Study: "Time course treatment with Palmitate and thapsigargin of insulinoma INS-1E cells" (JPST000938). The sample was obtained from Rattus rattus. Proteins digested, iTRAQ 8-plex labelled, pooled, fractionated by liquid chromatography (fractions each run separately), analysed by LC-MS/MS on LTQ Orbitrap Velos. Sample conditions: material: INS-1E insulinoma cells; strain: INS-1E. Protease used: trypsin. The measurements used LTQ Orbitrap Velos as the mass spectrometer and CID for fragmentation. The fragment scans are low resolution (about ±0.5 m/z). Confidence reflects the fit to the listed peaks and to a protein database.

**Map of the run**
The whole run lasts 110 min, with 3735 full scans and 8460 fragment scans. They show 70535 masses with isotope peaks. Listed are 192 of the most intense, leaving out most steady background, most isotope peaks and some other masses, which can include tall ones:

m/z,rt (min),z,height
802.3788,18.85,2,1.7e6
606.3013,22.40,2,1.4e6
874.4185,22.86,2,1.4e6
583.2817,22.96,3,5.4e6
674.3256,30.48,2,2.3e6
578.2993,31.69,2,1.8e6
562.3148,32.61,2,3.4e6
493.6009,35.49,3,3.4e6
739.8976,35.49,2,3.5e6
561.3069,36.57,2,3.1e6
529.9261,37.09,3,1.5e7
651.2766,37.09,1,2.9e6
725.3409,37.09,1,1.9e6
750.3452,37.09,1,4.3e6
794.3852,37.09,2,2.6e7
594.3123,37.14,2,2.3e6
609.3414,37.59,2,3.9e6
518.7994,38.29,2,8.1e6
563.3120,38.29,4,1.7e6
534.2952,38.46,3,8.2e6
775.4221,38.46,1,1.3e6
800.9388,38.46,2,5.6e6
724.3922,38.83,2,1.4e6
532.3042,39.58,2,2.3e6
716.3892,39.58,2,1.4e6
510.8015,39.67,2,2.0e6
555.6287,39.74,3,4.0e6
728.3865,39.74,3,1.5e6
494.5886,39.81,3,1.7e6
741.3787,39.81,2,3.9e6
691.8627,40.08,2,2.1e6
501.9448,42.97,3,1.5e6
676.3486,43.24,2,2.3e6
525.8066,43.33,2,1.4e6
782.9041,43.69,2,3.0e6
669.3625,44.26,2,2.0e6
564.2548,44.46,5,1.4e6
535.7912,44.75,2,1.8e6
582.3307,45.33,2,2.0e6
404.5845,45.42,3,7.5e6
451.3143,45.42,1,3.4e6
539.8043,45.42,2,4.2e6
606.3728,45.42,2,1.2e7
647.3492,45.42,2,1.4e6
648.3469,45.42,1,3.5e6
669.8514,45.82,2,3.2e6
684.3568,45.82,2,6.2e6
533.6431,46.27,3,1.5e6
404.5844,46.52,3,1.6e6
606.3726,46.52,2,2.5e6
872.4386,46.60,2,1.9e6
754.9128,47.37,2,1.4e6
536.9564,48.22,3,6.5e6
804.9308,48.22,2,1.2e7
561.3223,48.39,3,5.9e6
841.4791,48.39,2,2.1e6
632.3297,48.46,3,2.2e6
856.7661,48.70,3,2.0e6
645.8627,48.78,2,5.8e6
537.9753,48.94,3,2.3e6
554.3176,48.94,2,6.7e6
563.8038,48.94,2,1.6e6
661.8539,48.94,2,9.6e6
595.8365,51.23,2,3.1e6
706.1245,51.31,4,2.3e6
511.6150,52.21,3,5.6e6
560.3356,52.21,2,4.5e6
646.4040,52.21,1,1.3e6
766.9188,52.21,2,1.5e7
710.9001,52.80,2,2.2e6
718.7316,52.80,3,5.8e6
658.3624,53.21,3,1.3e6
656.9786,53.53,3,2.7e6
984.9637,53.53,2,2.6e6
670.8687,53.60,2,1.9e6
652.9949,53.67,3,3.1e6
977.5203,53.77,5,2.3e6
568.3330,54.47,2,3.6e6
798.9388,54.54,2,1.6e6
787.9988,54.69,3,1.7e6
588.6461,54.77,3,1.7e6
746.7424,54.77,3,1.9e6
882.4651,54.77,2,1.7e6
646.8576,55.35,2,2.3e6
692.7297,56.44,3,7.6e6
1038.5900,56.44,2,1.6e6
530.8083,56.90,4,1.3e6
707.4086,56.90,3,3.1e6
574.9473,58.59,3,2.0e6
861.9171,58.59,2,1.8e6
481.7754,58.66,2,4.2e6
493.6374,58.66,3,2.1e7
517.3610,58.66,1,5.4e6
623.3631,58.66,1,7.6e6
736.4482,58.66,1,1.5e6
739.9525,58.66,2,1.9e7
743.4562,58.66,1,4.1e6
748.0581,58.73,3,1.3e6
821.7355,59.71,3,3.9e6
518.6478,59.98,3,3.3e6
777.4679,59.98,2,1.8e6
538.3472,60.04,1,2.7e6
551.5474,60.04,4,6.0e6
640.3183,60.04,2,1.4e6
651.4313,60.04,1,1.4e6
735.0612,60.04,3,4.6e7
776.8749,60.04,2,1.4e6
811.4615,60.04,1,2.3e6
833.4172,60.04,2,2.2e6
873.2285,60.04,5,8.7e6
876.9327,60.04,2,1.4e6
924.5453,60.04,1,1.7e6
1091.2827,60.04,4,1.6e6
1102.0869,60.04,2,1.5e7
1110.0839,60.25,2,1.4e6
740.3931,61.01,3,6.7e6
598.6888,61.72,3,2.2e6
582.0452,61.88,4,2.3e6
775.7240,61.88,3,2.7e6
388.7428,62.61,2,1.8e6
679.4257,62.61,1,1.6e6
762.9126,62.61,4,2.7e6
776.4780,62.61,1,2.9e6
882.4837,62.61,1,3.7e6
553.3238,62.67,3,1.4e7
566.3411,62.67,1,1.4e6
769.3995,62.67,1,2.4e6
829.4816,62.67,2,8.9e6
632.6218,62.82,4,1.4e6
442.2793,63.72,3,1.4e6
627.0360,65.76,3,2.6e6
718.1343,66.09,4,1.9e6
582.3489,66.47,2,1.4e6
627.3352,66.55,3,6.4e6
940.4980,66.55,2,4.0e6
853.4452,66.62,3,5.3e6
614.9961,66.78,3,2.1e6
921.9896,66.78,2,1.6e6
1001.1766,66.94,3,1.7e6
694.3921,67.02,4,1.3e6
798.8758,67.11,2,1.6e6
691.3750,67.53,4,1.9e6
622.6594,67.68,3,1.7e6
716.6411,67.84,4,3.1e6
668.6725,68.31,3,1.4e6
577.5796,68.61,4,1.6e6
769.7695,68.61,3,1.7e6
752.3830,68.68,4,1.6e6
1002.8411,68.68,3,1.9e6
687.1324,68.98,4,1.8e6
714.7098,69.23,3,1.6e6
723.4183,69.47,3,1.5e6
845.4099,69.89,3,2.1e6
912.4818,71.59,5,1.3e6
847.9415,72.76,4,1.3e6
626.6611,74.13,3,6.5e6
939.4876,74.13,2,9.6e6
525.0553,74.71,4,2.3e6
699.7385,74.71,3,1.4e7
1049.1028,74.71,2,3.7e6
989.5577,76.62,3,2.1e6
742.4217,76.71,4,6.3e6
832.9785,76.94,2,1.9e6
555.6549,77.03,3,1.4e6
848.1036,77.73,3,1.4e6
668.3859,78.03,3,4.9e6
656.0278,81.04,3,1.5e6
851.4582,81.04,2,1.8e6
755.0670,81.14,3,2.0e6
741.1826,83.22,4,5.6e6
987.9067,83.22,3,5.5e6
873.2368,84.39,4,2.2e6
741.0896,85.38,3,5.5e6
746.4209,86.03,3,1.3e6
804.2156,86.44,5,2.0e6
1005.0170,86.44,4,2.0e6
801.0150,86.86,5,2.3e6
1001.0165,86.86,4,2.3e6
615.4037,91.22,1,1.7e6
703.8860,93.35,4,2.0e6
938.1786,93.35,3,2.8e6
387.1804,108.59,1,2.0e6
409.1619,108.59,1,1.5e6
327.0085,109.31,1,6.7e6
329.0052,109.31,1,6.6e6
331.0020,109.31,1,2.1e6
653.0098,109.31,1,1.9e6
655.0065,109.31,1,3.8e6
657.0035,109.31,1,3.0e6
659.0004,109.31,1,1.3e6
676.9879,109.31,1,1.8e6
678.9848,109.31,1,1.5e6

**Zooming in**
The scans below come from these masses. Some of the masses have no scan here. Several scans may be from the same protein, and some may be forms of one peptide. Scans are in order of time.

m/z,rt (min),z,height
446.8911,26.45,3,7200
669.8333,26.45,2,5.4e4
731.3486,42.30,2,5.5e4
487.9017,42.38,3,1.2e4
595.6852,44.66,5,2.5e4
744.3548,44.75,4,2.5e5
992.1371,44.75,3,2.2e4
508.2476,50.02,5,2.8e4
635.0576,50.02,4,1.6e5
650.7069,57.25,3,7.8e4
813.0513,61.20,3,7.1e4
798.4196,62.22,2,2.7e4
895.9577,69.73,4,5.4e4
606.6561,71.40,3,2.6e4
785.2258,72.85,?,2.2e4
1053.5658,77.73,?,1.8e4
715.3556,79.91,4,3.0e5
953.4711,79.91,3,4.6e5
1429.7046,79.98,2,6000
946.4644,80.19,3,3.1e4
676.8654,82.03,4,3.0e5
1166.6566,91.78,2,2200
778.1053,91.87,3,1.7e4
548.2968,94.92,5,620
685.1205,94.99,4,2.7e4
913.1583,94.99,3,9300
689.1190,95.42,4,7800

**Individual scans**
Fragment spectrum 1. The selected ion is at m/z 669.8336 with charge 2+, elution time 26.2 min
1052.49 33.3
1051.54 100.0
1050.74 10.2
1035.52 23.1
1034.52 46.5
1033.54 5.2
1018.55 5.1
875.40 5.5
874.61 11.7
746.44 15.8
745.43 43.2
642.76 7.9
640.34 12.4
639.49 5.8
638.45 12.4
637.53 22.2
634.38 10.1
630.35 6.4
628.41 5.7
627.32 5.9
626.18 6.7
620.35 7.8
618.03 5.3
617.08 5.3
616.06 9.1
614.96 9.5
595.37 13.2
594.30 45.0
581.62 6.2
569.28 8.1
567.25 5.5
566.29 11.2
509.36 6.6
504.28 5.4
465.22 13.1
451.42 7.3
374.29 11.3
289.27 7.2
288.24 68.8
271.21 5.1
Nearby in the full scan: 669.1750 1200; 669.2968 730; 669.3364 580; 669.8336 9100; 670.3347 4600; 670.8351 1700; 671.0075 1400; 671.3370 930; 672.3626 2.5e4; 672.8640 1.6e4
Candidate: [iTRAQ8plex]-C[Carbamidomethyl]EPGSTDLR (95%)
From: SH3-containing GRB2-like protein 3-interacting protein 1 (Sgip1, P0DJJ3, Rattus norvegicus)
Interpreted peaks: 288.24 -> y_2 | 504.28 -> y_4 | 745.43 -> y_7 | 874.61 -> y_8 | 465.22 -> b_1 | 594.30 -> b_2 | 1051.54 -> b_7 | 271.21 -> y_2-NH3 | 630.35 -> y_6-H2O | 1033.54 -> b_7-H2O | 566.29 -> a_2 | 595.37 -> b_2+i | 746.44 -> y_7+i | 1052.49 -> b_7+i

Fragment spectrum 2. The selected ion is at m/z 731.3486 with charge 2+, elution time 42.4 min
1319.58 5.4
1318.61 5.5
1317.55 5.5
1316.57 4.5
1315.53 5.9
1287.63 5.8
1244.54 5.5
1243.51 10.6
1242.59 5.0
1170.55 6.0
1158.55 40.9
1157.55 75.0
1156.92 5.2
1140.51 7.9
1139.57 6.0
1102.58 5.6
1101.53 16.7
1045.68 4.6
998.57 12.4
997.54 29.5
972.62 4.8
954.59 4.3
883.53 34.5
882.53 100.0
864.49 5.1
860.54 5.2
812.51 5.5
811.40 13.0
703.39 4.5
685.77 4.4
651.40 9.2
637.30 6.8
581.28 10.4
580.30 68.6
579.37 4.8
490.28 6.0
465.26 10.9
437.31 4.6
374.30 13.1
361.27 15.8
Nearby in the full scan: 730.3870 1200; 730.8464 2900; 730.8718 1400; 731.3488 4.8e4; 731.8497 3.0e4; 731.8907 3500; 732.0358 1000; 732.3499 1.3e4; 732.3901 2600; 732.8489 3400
Candidate: [iTRAQ8plex]-C[Carbamidomethyl]DASSFESVR (99%)
From: Ring finger and SPRY domain containing 1 (Rspry1, A0A0G2K1G4, Rattus norvegicus)
Interpreted peaks: 361.27 -> y_3 | 490.28 -> y_4 | 637.30 -> y_5 | 811.40 -> y_7 | 882.53 -> y_8 | 997.54 -> y_9 | 465.26 -> b_1 | 580.30 -> b_2 | 651.40 -> b_3 | 972.62 -> b_6 | 1101.53 -> b_7 | 1287.63 -> b_9 | 864.49 -> y_8-H2O | 954.59 -> b_6-H2O | 1170.55 -> b_8-H2O | 437.31 -> a_1 | 581.28 -> b_2+i | 812.51 -> y_7+i | 883.53 -> y_8+i | 998.57 -> y_9+i | 1102.58 -> b_7+i

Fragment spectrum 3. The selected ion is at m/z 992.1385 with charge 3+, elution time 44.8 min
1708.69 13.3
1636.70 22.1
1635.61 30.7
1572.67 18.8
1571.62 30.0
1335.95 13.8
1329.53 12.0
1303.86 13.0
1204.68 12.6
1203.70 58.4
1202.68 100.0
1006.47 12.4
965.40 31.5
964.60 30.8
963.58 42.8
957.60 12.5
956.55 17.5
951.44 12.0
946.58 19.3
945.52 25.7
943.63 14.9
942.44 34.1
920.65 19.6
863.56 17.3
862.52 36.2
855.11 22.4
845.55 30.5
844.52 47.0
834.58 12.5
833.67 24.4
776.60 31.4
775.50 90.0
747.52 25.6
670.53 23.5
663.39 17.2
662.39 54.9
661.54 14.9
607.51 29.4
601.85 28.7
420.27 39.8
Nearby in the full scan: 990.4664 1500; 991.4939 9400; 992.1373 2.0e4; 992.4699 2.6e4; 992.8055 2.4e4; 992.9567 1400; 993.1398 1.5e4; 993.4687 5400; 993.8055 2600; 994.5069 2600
Candidate: [Acetyl]-SSLREEM[Oxidation]DEEELEHPNASPEK[iTRAQ8plex]R (90%)
From: Putative pre-mRNA-splicing factor ATP-dependent RNA helicase DHX32 (Dhx32, A6HX39, Rattus norvegicus)
Interpreted peaks: 607.51 -> y_2 | 833.67 -> y_4 | 1202.68 -> y_8 | 601.85 -> y_8²⁺ | 670.53 -> y_9²⁺ | 1006.47 -> b_8 | 1635.61 -> b_13 | 662.39 -> b_16³⁺ | 920.65 -> y_5 or y_13²⁺ | 834.58 -> y_4+i | 1203.70 -> y_8+i | 1636.70 -> b_13+i

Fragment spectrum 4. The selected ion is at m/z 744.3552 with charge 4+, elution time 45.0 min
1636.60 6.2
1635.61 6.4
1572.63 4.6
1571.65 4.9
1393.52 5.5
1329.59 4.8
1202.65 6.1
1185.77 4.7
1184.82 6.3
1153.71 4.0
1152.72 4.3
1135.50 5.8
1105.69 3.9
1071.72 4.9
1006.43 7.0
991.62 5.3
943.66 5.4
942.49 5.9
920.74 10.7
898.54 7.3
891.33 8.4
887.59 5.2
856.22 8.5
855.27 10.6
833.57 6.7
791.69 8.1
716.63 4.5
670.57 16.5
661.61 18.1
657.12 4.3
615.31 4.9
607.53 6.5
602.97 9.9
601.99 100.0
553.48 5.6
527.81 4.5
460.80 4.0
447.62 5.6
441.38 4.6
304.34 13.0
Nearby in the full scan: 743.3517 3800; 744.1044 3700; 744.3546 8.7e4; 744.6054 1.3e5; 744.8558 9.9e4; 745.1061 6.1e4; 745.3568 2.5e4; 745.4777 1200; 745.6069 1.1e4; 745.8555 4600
The same neutral mass as scan 3, in a different charge state and at about the same time. The peaks in common include that scan's b_8, b_13, y_2, y_4, y_8, y_8²⁺ and y_9²⁺.
Candidate: [Acetyl]-SSLREEM[Oxidation]DEEELEHPNASPEK[iTRAQ8plex]R (99%)
From: Putative pre-mRNA-splicing factor ATP-dependent RNA helicase DHX32 (Dhx32, A6HX39, Rattus norvegicus)
Interpreted peaks: 607.53 -> y_2 | 304.34 -> y_2²⁺ | 833.57 -> y_4 | 460.80 -> y_5²⁺ | 991.62 -> y_6 | 1105.69 -> y_7 | 553.48 -> y_7²⁺ | 1202.65 -> y_8 | 601.99 -> y_8²⁺ | 670.57 -> y_9²⁺ | 791.69 -> y_11²⁺ | 920.74 -> y_13²⁺ | 657.12 -> y_14³⁺ | 615.31 -> b_5 | 891.33 -> b_7 | 1006.43 -> b_8 | 1135.50 -> b_9 | 1393.52 -> b_11 | 1635.61 -> b_13 | 1071.72 -> b_18²⁺ | 661.61 -> y_9-H2O²⁺ or b_16³⁺ | 1636.60 -> b_13+i

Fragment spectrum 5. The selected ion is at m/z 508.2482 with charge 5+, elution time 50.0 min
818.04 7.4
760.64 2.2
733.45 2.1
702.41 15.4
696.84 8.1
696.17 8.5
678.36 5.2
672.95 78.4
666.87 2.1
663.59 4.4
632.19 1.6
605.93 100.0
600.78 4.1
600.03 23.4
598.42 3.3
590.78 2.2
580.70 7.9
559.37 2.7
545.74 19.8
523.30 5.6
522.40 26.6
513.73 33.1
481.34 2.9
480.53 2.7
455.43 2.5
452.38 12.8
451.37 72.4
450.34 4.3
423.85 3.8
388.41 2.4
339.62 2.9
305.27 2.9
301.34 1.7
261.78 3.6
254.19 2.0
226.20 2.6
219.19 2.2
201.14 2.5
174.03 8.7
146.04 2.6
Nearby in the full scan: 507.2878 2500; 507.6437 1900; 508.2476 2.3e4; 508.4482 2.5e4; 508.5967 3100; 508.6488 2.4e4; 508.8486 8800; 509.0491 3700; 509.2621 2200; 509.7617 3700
Candidate: [iTRAQ8plex]-GTFHDDRDDGVDYW[Dioxidation]AK[iTRAQ8plex] (85%) or none of these (15%)
From: Mitochondrial fission regulator (Q7TP73, Rattus norvegicus)
Interpreted peaks: 451.37 -> y_1 | 226.20 -> y_1²⁺ | 522.40 -> y_2 | 261.78 -> y_2²⁺ | 760.64 -> b_11²⁺ | 818.04 -> b_12²⁺ | 545.74 -> b_12³⁺ | 600.03 -> b_13³⁺ | 672.95 -> b_14³⁺ | 452.38 -> y_1+i | 523.30 -> y_2+i

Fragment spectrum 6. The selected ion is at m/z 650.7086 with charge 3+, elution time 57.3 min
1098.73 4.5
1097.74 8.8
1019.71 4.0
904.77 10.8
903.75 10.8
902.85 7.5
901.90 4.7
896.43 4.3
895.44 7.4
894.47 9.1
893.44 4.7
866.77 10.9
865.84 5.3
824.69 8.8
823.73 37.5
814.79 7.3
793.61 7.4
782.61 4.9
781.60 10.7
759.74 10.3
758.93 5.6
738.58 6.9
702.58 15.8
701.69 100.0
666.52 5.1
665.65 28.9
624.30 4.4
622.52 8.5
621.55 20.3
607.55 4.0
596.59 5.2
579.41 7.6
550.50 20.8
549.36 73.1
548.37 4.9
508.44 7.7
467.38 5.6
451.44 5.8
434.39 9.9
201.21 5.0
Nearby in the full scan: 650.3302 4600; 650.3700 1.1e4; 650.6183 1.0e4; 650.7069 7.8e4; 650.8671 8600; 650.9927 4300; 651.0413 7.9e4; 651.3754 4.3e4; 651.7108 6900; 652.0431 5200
Candidate: [iTRAQ8plex]-EDLRLPEGDLGK[iTRAQ8plex] (99%)
From: Eukaryotic translation initiation factor 5A-1 (Eif5a, Q3T1J1, Rattus norvegicus)
Interpreted peaks: 451.44 -> y_1 | 508.44 -> y_2 | 621.55 -> y_3 | 793.61 -> y_5 | 1019.71 -> y_7 | 701.69 -> y_10²⁺ | 758.93 -> y_11²⁺ | 434.39 -> b_1 | 549.36 -> b_2 | 579.41 -> b_7²⁺ | 665.65 -> b_9²⁺ | 903.75 -> a_5 | 550.50 -> b_2+i | 622.52 -> y_3+i

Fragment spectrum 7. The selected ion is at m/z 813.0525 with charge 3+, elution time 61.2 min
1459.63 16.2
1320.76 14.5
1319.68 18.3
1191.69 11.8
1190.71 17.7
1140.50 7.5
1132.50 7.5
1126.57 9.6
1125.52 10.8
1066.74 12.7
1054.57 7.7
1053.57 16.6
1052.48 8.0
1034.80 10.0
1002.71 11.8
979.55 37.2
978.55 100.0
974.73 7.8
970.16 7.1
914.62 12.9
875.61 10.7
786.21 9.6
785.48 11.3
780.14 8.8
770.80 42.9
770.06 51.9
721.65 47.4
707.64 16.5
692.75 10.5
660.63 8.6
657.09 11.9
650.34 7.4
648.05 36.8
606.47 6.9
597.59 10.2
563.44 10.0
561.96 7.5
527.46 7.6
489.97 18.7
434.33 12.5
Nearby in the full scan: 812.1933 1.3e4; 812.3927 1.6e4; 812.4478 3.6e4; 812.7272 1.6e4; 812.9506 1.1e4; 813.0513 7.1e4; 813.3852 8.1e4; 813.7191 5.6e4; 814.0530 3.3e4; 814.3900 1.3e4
Candidate: [iTRAQ8plex]-FETGDAGASATFPM[Oxidation]QC[Carbamidomethyl]SALR (70%) or [iTRAQ8plex]-FETGDAGASATFP[Oxidation]MQC[Carbamidomethyl]SALR (5%) or none of these (25%)
The fragments leave the site open.
From: Eukaryotic translation initiation factor 5A-1 (Eif5a, Q3T1J1, Rattus norvegicus), if the peptide is right
Interpreted peaks for the first candidate: 978.55 -> y_8 | 489.97 -> y_8²⁺ | 1125.52 -> y_9 | 692.75 -> y_12²⁺ | 1053.57 -> b_8 | 527.46 -> b_8²⁺ | 1140.50 -> b_9 | 657.09 -> b_11²⁺ | 1459.63 -> b_12 | 1132.50 -> b_19²⁺ | 597.59 -> b_10-H2O²⁺ | 648.05 -> b_11-H2O²⁺ | 721.65 -> b_12-H2O²⁺ | 770.06 -> b_13-H2O²⁺ | 1066.74 -> b_18-H2O²⁺ | 563.44 -> y_9²⁺ or b_2-H2O | 979.55 -> y_8+i | 1054.57 -> b_8+i | 1126.57 -> y_9+i

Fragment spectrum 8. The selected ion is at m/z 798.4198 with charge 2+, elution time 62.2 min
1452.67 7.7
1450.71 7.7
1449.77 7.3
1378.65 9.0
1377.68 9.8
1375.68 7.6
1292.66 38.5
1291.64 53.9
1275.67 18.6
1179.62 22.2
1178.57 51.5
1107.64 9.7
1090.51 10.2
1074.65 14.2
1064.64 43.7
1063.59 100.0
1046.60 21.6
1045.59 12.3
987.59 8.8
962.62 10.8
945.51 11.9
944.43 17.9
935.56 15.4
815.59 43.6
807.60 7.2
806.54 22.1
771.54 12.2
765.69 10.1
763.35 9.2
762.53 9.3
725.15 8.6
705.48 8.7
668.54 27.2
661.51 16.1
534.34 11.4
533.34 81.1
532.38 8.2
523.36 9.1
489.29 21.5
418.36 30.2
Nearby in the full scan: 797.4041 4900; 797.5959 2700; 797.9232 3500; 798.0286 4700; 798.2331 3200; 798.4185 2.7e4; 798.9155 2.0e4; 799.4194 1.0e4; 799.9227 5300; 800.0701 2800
Candidate: [iTRAQ8plex]-LDQETAQW[Dioxidation]LR (85%) or none of these (15%)
From: Phosphoglucomutase 2 (Pgm2, F7FLB2, Rattus norvegicus)
Interpreted peaks: 705.48 -> y_5 | 806.54 -> y_6 | 935.56 -> y_7 | 1063.59 -> y_8 | 532.38 -> y_8²⁺ | 1178.57 -> y_9 | 418.36 -> b_1 | 533.34 -> b_2 | 661.51 -> b_3 | 962.62 -> b_6 | 1090.51 -> b_7 | 489.29 -> y_3-NH3 | 1045.59 -> y_8-H2O | 1046.60 -> y_8-NH3 | 523.36 -> y_8-H2O²⁺ | 1291.64 -> b_8-NH3 | 762.53 -> a_4 | 534.34 -> b_2+i | 807.60 -> y_6+i | 1064.64 -> y_8+i | 1179.62 -> y_9+i | 1292.66 -> b_8-NH3+i

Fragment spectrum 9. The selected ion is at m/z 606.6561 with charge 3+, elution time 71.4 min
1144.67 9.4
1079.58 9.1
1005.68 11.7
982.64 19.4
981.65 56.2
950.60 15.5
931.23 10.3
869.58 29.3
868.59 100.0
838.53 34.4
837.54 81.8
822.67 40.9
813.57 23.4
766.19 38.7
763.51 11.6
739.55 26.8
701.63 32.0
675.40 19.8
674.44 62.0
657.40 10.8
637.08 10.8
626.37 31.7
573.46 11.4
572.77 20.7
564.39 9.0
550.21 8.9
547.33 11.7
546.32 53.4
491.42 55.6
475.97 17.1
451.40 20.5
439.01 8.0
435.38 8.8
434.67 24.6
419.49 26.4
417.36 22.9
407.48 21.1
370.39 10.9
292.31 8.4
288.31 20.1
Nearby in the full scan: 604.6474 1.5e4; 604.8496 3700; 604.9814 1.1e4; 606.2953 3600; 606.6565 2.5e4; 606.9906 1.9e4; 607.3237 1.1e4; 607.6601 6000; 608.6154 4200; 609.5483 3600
Candidate: [iTRAQ8plex]-ASYLEIYQEEIR (99%)
From: Kinesin-like protein KIF3C (Kif3c, O55165, Rattus norvegicus)
Interpreted peaks: 288.31 -> y_2 | 417.36 -> y_3 | 546.32 -> y_4 | 674.44 -> y_5 | 837.54 -> y_6 | 419.49 -> y_6²⁺ | 950.60 -> y_7 | 475.97 -> y_7²⁺ | 1079.58 -> y_8 | 626.37 -> b_3 | 739.55 -> b_4 | 370.39 -> b_4²⁺ | 868.59 -> b_5 | 981.65 -> b_6 | 491.42 -> b_6²⁺ | 1144.67 -> b_7 | 572.77 -> b_7²⁺ | 637.08 -> b_8²⁺ | 701.63 -> b_9²⁺ | 766.19 -> b_10²⁺ | 822.67 -> b_11²⁺ | 657.40 -> y_5-NH3 | 813.57 -> b_11-H2O²⁺ | 435.38 -> a_2 | 547.33 -> y_4+i | 675.40 -> y_5+i | 838.53 -> y_6+i | 869.58 -> b_5+i | 982.64 -> b_6+i

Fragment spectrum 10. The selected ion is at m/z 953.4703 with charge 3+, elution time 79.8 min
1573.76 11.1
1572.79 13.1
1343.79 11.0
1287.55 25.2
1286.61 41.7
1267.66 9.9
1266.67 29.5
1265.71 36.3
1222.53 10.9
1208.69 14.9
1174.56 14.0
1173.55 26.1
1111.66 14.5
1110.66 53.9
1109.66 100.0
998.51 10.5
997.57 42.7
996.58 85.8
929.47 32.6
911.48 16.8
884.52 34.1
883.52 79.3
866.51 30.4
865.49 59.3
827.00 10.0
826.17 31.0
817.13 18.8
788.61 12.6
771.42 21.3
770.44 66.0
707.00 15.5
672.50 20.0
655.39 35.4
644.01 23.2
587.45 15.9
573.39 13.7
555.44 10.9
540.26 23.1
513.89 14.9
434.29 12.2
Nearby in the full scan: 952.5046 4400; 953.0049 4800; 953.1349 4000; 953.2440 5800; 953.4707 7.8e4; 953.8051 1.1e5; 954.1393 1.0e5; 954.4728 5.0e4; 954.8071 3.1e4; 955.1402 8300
Candidate: [iTRAQ8plex]-EM[Oxidation]M[Oxidation]SNPFLGSYGVIILDDVHER (99%)
From: Putative pre-mRNA-splicing factor ATP-dependent RNA helicase DHX32 (Dhx32, A6HX39, Rattus norvegicus)
Interpreted peaks: 540.26 -> y_4 | 655.39 -> y_5 | 770.44 -> y_6 | 883.52 -> y_7 | 996.58 -> y_8 | 1109.66 -> y_9 | 555.44 -> y_9²⁺ | 1208.69 -> y_10 | 1265.71 -> y_11 | 1572.79 -> y_14 | 434.29 -> b_1 | 929.47 -> b_5 | 513.89 -> b_6²⁺ | 1173.55 -> b_7 | 587.45 -> b_7²⁺ | 1286.61 -> b_8 | 1343.79 -> b_9 | 672.50 -> b_9²⁺ | 826.17 -> b_12²⁺ | 865.49 -> y_7-H2O | 911.48 -> b_5-H2O | 788.61 -> b_11-H2O²⁺ | 817.13 -> b_12-H2O²⁺ | 644.01 -> b_8²⁺ or y_17³⁺ | 771.42 -> y_6+i | 866.51 -> y_7-H2O+i | 884.52 -> y_7+i | 997.57 -> y_8+i | 1110.66 -> y_9+i | 1174.56 -> b_7+i | 1266.67 -> y_11+i | 1287.55 -> b_8+i | 1573.76 -> y_14+i

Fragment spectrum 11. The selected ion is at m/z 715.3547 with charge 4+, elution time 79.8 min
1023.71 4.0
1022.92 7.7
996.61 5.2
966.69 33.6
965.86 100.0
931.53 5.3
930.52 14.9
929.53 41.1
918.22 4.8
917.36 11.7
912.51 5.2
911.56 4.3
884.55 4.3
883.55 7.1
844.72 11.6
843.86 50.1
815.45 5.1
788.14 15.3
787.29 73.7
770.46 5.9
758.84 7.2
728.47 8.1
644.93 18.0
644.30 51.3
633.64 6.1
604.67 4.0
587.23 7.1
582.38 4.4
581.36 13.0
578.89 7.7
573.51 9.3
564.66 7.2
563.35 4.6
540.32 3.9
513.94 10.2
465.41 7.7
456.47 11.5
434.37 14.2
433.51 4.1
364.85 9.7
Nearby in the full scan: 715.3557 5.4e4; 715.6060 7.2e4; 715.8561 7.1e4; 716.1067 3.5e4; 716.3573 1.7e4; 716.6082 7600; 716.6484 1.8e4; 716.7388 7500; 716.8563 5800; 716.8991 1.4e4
The same neutral mass as scan 10, at another charge and at about the same time. Recurring here: that scan's b_1, b_5, b_6²⁺, y_4, y_6, y_7 and y_8.
Candidate: [iTRAQ8plex]-EM[Oxidation]M[Oxidation]SNPFLGSYGVIILDDVHER (99%)
From: Putative pre-mRNA-splicing factor ATP-dependent RNA helicase DHX32 (Dhx32, A6HX39, Rattus norvegicus)
Interpreted peaks: 540.32 -> y_4 | 770.46 -> y_6 | 883.55 -> y_7 | 996.61 -> y_8 | 633.64 -> y_11²⁺ | 787.29 -> y_14²⁺ | 843.86 -> y_15²⁺ | 917.36 -> y_16²⁺ | 965.86 -> y_17²⁺ | 644.30 -> y_17³⁺ | 1022.92 -> y_18²⁺ | 434.37 -> b_1 | 581.36 -> b_2 | 728.47 -> b_3 | 364.85 -> b_3²⁺ | 815.45 -> b_4 | 929.53 -> b_5 | 513.94 -> b_6²⁺ | 563.35 -> b_2-H2O | 911.56 -> b_5-H2O | 912.51 -> b_5-NH3 | 582.38 -> b_2+i | 884.55 -> y_7+i | 930.52 -> b_5+i

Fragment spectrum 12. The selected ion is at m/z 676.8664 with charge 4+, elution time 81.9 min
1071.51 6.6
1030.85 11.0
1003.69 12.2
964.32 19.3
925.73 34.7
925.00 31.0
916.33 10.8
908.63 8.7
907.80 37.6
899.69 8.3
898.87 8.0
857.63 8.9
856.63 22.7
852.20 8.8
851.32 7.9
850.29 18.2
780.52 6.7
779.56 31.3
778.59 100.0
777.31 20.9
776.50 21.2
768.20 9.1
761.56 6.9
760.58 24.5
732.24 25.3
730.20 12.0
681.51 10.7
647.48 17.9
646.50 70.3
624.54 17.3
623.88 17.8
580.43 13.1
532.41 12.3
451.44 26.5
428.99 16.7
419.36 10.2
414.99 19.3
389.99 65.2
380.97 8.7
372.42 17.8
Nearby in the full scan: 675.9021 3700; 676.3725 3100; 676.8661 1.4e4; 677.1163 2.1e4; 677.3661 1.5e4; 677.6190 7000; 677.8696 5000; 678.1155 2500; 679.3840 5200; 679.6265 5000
Candidate: [iTRAQ8plex]-NLNPIFNESFAFDIPTEK[iTRAQ8plex] (99%)
From: Synaptotagmin-7 (Syt7, Q62747, Rattus norvegicus)
Interpreted peaks: 451.44 -> y_1 | 580.43 -> y_2 | 681.51 -> y_3 | 778.59 -> y_4 | 389.99 -> y_4²⁺ | 730.20 -> y_10²⁺ | 925.00 -> y_13²⁺ | 419.36 -> b_1 | 532.41 -> b_2 | 646.50 -> b_3 | 372.42 -> b_4²⁺ | 856.63 -> b_5 | 428.99 -> b_5²⁺ | 1003.69 -> b_6 | 776.50 -> b_11²⁺ | 850.29 -> b_12²⁺ | 907.80 -> b_13²⁺ | 964.32 -> b_14²⁺ | 760.58 -> y_4-H2O | 647.48 -> b_3+i | 779.56 -> y_4+i | 857.63 -> b_5+i

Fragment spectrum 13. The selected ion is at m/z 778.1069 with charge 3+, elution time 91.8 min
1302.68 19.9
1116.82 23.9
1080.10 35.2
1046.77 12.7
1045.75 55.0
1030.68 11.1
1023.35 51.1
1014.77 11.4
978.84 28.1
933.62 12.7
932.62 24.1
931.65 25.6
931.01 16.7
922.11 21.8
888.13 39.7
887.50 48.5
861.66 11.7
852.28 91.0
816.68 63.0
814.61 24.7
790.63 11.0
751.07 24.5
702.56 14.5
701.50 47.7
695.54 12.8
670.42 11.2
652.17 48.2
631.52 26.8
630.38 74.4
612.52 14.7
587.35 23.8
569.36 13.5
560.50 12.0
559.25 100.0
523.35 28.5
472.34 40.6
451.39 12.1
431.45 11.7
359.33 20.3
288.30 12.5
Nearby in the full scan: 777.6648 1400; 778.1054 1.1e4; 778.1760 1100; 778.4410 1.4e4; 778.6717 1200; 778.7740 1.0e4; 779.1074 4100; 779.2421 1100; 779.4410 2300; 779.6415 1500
Candidate: [iTRAQ8plex]-TAAELAAIAGESELAASLALR (99%)
From: Gem-associated protein 5 (Gemin5, D3ZGD0, Rattus norvegicus)
Interpreted peaks: 288.30 -> y_2 | 359.33 -> y_3 | 472.34 -> y_4 | 559.25 -> y_5 | 630.38 -> y_6 | 701.50 -> y_7 | 814.61 -> y_8 | 1030.68 -> y_10 | 790.63 -> b_5 | 861.66 -> b_6 | 431.45 -> b_6²⁺ | 1045.75 -> b_8 | 523.35 -> b_8²⁺ | 1116.82 -> b_9 | 587.35 -> b_10²⁺ | 1302.68 -> b_11 | 652.17 -> b_11²⁺ | 695.54 -> b_12²⁺ | 816.68 -> b_14²⁺ | 852.28 -> b_15²⁺ | 887.50 -> b_16²⁺ | 931.01 -> b_17²⁺ | 1023.35 -> b_19²⁺ | 612.52 -> y_6-H2O | 751.07 -> b_13-H2O²⁺ | 922.11 -> b_17-H2O²⁺ | 978.84 -> b_18-H2O²⁺ | 631.52 -> y_6+i | 702.56 -> y_7+i | 1046.77 -> b_8+i

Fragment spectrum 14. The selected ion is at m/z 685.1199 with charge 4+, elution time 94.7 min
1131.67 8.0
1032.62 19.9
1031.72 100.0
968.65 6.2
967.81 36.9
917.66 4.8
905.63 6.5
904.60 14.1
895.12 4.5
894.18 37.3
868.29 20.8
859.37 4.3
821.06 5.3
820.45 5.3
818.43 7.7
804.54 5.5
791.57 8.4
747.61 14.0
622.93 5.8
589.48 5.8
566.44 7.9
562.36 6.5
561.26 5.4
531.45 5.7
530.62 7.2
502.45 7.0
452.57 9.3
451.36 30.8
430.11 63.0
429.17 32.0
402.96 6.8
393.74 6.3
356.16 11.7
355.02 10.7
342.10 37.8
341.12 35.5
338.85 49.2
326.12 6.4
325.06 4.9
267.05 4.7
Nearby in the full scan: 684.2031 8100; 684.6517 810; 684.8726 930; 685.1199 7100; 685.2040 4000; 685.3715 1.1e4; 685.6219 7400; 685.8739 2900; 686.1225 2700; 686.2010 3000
Candidate: [iTRAQ8plex]-ELDELVGAIEEHFFQPQK[iTRAQ8plex] (99%)
From: Phosphoglucomutase 2 (Pgm2, F7FLB2, Rattus norvegicus)
Interpreted peaks: 451.36 -> y_1 | 338.85 -> y_3²⁺ | 804.54 -> y_4 | 402.96 -> y_4²⁺ | 747.61 -> y_9²⁺ | 868.29 -> y_12²⁺ | 917.66 -> y_13²⁺ | 791.57 -> b_4 | 904.60 -> b_5 | 1131.67 -> b_8 | 622.93 -> b_9²⁺ | 820.45 -> b_12²⁺ | 894.18 -> b_13²⁺ | 967.81 -> b_14²⁺ | 1031.72 -> b_15²⁺ | 562.36 -> y_2-NH3 | 905.63 -> b_5+i

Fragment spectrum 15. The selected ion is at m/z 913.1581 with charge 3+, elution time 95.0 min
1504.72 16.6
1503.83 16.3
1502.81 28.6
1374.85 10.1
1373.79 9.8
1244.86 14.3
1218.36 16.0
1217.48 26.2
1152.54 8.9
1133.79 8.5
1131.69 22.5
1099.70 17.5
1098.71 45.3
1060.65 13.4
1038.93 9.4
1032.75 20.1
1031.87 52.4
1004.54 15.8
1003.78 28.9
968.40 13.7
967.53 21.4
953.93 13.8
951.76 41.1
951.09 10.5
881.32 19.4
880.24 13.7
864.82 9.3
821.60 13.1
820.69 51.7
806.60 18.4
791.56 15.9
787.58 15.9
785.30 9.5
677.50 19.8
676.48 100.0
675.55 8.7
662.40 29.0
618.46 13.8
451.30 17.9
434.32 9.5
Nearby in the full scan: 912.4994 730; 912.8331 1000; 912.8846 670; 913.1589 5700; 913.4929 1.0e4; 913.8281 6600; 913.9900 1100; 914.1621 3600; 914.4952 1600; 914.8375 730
Same neutral mass as scan 14, at another charge and at about the same time. The peaks in common include scan 14's b_4, b_8, b_12²⁺, b_14²⁺, b_15²⁺ and y_1.
Candidate: [iTRAQ8plex]-ELDELVGAIEEHFFQPQK[iTRAQ8plex] (99%)
From: Phosphoglucomutase 2 (Pgm2, F7FLB2, Rattus norvegicus)
Interpreted peaks: 451.30 -> y_1 | 676.48 -> y_3 | 951.76 -> y_5 | 1098.71 -> y_6 | 618.46 -> y_7²⁺ | 1038.93 -> y_15²⁺ | 1152.54 -> y_17²⁺ | 434.32 -> b_1 | 662.40 -> b_3 | 791.56 -> b_4 | 1003.78 -> b_6 | 1060.65 -> b_7 | 1131.69 -> b_8 | 1244.86 -> b_9 | 1373.79 -> b_10 | 1502.81 -> b_11 | 820.69 -> b_12²⁺ | 967.53 -> b_14²⁺ | 1031.87 -> b_15²⁺ | 787.58 -> y_4-NH3 | 677.50 -> y_3+i | 1099.70 -> y_6+i | 1374.85 -> b_10+i | 1503.83 -> b_11+i

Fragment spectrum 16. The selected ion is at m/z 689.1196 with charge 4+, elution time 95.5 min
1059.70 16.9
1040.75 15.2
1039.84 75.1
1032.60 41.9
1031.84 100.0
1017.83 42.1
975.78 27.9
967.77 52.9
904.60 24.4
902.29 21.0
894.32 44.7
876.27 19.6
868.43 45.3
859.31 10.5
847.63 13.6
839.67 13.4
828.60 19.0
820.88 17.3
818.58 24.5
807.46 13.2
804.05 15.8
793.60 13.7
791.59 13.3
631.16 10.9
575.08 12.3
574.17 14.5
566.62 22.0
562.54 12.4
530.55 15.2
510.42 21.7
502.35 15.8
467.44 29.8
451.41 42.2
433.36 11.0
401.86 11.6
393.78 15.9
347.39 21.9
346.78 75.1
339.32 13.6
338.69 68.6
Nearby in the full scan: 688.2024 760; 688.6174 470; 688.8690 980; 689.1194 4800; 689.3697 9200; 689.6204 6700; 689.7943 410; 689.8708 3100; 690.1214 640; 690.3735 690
Candidate: [iTRAQ8plex]-ELDELVGAIEEH[Oxidation]FFQPQK[iTRAQ8plex] (25%) or [iTRAQ8plex]-ELDELVGAIEEHFFQP[Oxidation]QK[iTRAQ8plex] (10%) or none of these (65%)
The fragments leave the site open.
From: Phosphoglucomutase 2 (Pgm2, F7FLB2, Rattus norvegicus), if the peptide is right
Interpreted peaks for the first candidate: 451.41 -> y_1 | 338.69 -> y_3²⁺ | 847.63 -> y_11²⁺ | 876.27 -> y_12²⁺ | 791.59 -> b_4 | 904.60 -> b_5 | 828.60 -> b_12²⁺ | 902.29 -> b_13²⁺ | 975.78 -> b_14²⁺ | 1039.84 -> b_15²⁺ | 433.36 -> y_1-H2O

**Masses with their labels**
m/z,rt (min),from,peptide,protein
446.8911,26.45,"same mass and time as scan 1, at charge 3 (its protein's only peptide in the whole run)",[iTRAQ8plex]-C[Carbamidomethyl]EPGSTDLR,Sgip1 (rests on one peptide)
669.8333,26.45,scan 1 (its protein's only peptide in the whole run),[iTRAQ8plex]-C[Carbamidomethyl]EPGSTDLR,Sgip1 (rests on one peptide)
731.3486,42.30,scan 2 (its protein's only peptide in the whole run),[iTRAQ8plex]-C[Carbamidomethyl]DASSFESVR,Rspry1 (rests on one peptide)
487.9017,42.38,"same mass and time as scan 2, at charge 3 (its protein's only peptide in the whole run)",[iTRAQ8plex]-C[Carbamidomethyl]DASSFESVR,Rspry1 (rests on one peptide)
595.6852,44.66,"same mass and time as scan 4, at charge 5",[Acetyl]-SSLREEM[Oxidation]DEEELEHPNASPEK[iTRAQ8plex]R,Dhx32
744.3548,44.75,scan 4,[Acetyl]-SSLREEM[Oxidation]DEEELEHPNASPEK[iTRAQ8plex]R,Dhx32
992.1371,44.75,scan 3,[Acetyl]-SSLREEM[Oxidation]DEEELEHPNASPEK[iTRAQ8plex]R,Dhx32
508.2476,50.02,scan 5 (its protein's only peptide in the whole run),[iTRAQ8plex]-GTFHDDRDDGVDYW[Dioxidation]AK[iTRAQ8plex],Mitochondrial fission regulator (Q7TP73) (rests on one peptide)
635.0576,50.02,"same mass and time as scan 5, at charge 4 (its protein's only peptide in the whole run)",[iTRAQ8plex]-GTFHDDRDDGVDYW[Dioxidation]AK[iTRAQ8plex],Mitochondrial fission regulator (Q7TP73) (rests on one peptide)
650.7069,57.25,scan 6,[iTRAQ8plex]-EDLRLPEGDLGK[iTRAQ8plex],Eif5a
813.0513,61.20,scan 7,[iTRAQ8plex]-FETGDAGASATFPM[Oxidation]QC[Carbamidomethyl]SALR (uncertain),"Eif5a, if the peptide is right"
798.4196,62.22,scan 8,[iTRAQ8plex]-LDQETAQW[Dioxidation]LR,Pgm2
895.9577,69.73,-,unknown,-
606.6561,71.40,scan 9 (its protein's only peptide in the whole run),[iTRAQ8plex]-ASYLEIYQEEIR,Kif3c (rests on one peptide)
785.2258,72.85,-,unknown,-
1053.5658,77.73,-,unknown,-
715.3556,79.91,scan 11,[iTRAQ8plex]-EM[Oxidation]M[Oxidation]SNPFLGSYGVIILDDVHER,Dhx32
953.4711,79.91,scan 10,[iTRAQ8plex]-EM[Oxidation]M[Oxidation]SNPFLGSYGVIILDDVHER,Dhx32
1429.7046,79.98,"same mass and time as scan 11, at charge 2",[iTRAQ8plex]-EM[Oxidation]M[Oxidation]SNPFLGSYGVIILDDVHER,Dhx32
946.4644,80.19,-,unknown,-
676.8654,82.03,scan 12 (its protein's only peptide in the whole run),[iTRAQ8plex]-NLNPIFNESFAFDIPTEK[iTRAQ8plex],Syt7 (rests on one peptide)
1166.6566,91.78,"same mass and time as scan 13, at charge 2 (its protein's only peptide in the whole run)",[iTRAQ8plex]-TAAELAAIAGESELAASLALR,Gemin5 (rests on one peptide)
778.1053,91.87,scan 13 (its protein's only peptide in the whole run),[iTRAQ8plex]-TAAELAAIAGESELAASLALR,Gemin5 (rests on one peptide)
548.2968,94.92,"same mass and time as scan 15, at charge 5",[iTRAQ8plex]-ELDELVGAIEEHFFQPQK[iTRAQ8plex],Pgm2
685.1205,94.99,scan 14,[iTRAQ8plex]-ELDELVGAIEEHFFQPQK[iTRAQ8plex],Pgm2
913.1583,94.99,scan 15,[iTRAQ8plex]-ELDELVGAIEEHFFQPQK[iTRAQ8plex],Pgm2
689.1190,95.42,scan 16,[iTRAQ8plex]-ELDELVGAIEEH[Oxidation]FFQPQK[iTRAQ8plex] (only a guess),"Pgm2, if the peptide is right"

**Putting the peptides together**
- Scans 3, 4, 10 and 11: 2 peptides of Putative pre-mRNA-splicing factor ATP-dependent RNA helicase DHX32 (Dhx32, A6HX39, Rattus norvegicus). These scans cover residues 2-23 and 176-197 of its 751 residues.
- Scans 8, 14 and 15: 2 peptides of Phosphoglucomutase 2 (Pgm2, F7FLB2, Rattus norvegicus). These scans cover residues 46-55 and 618-635 of its 643 residues. Scan 16 may belong here too.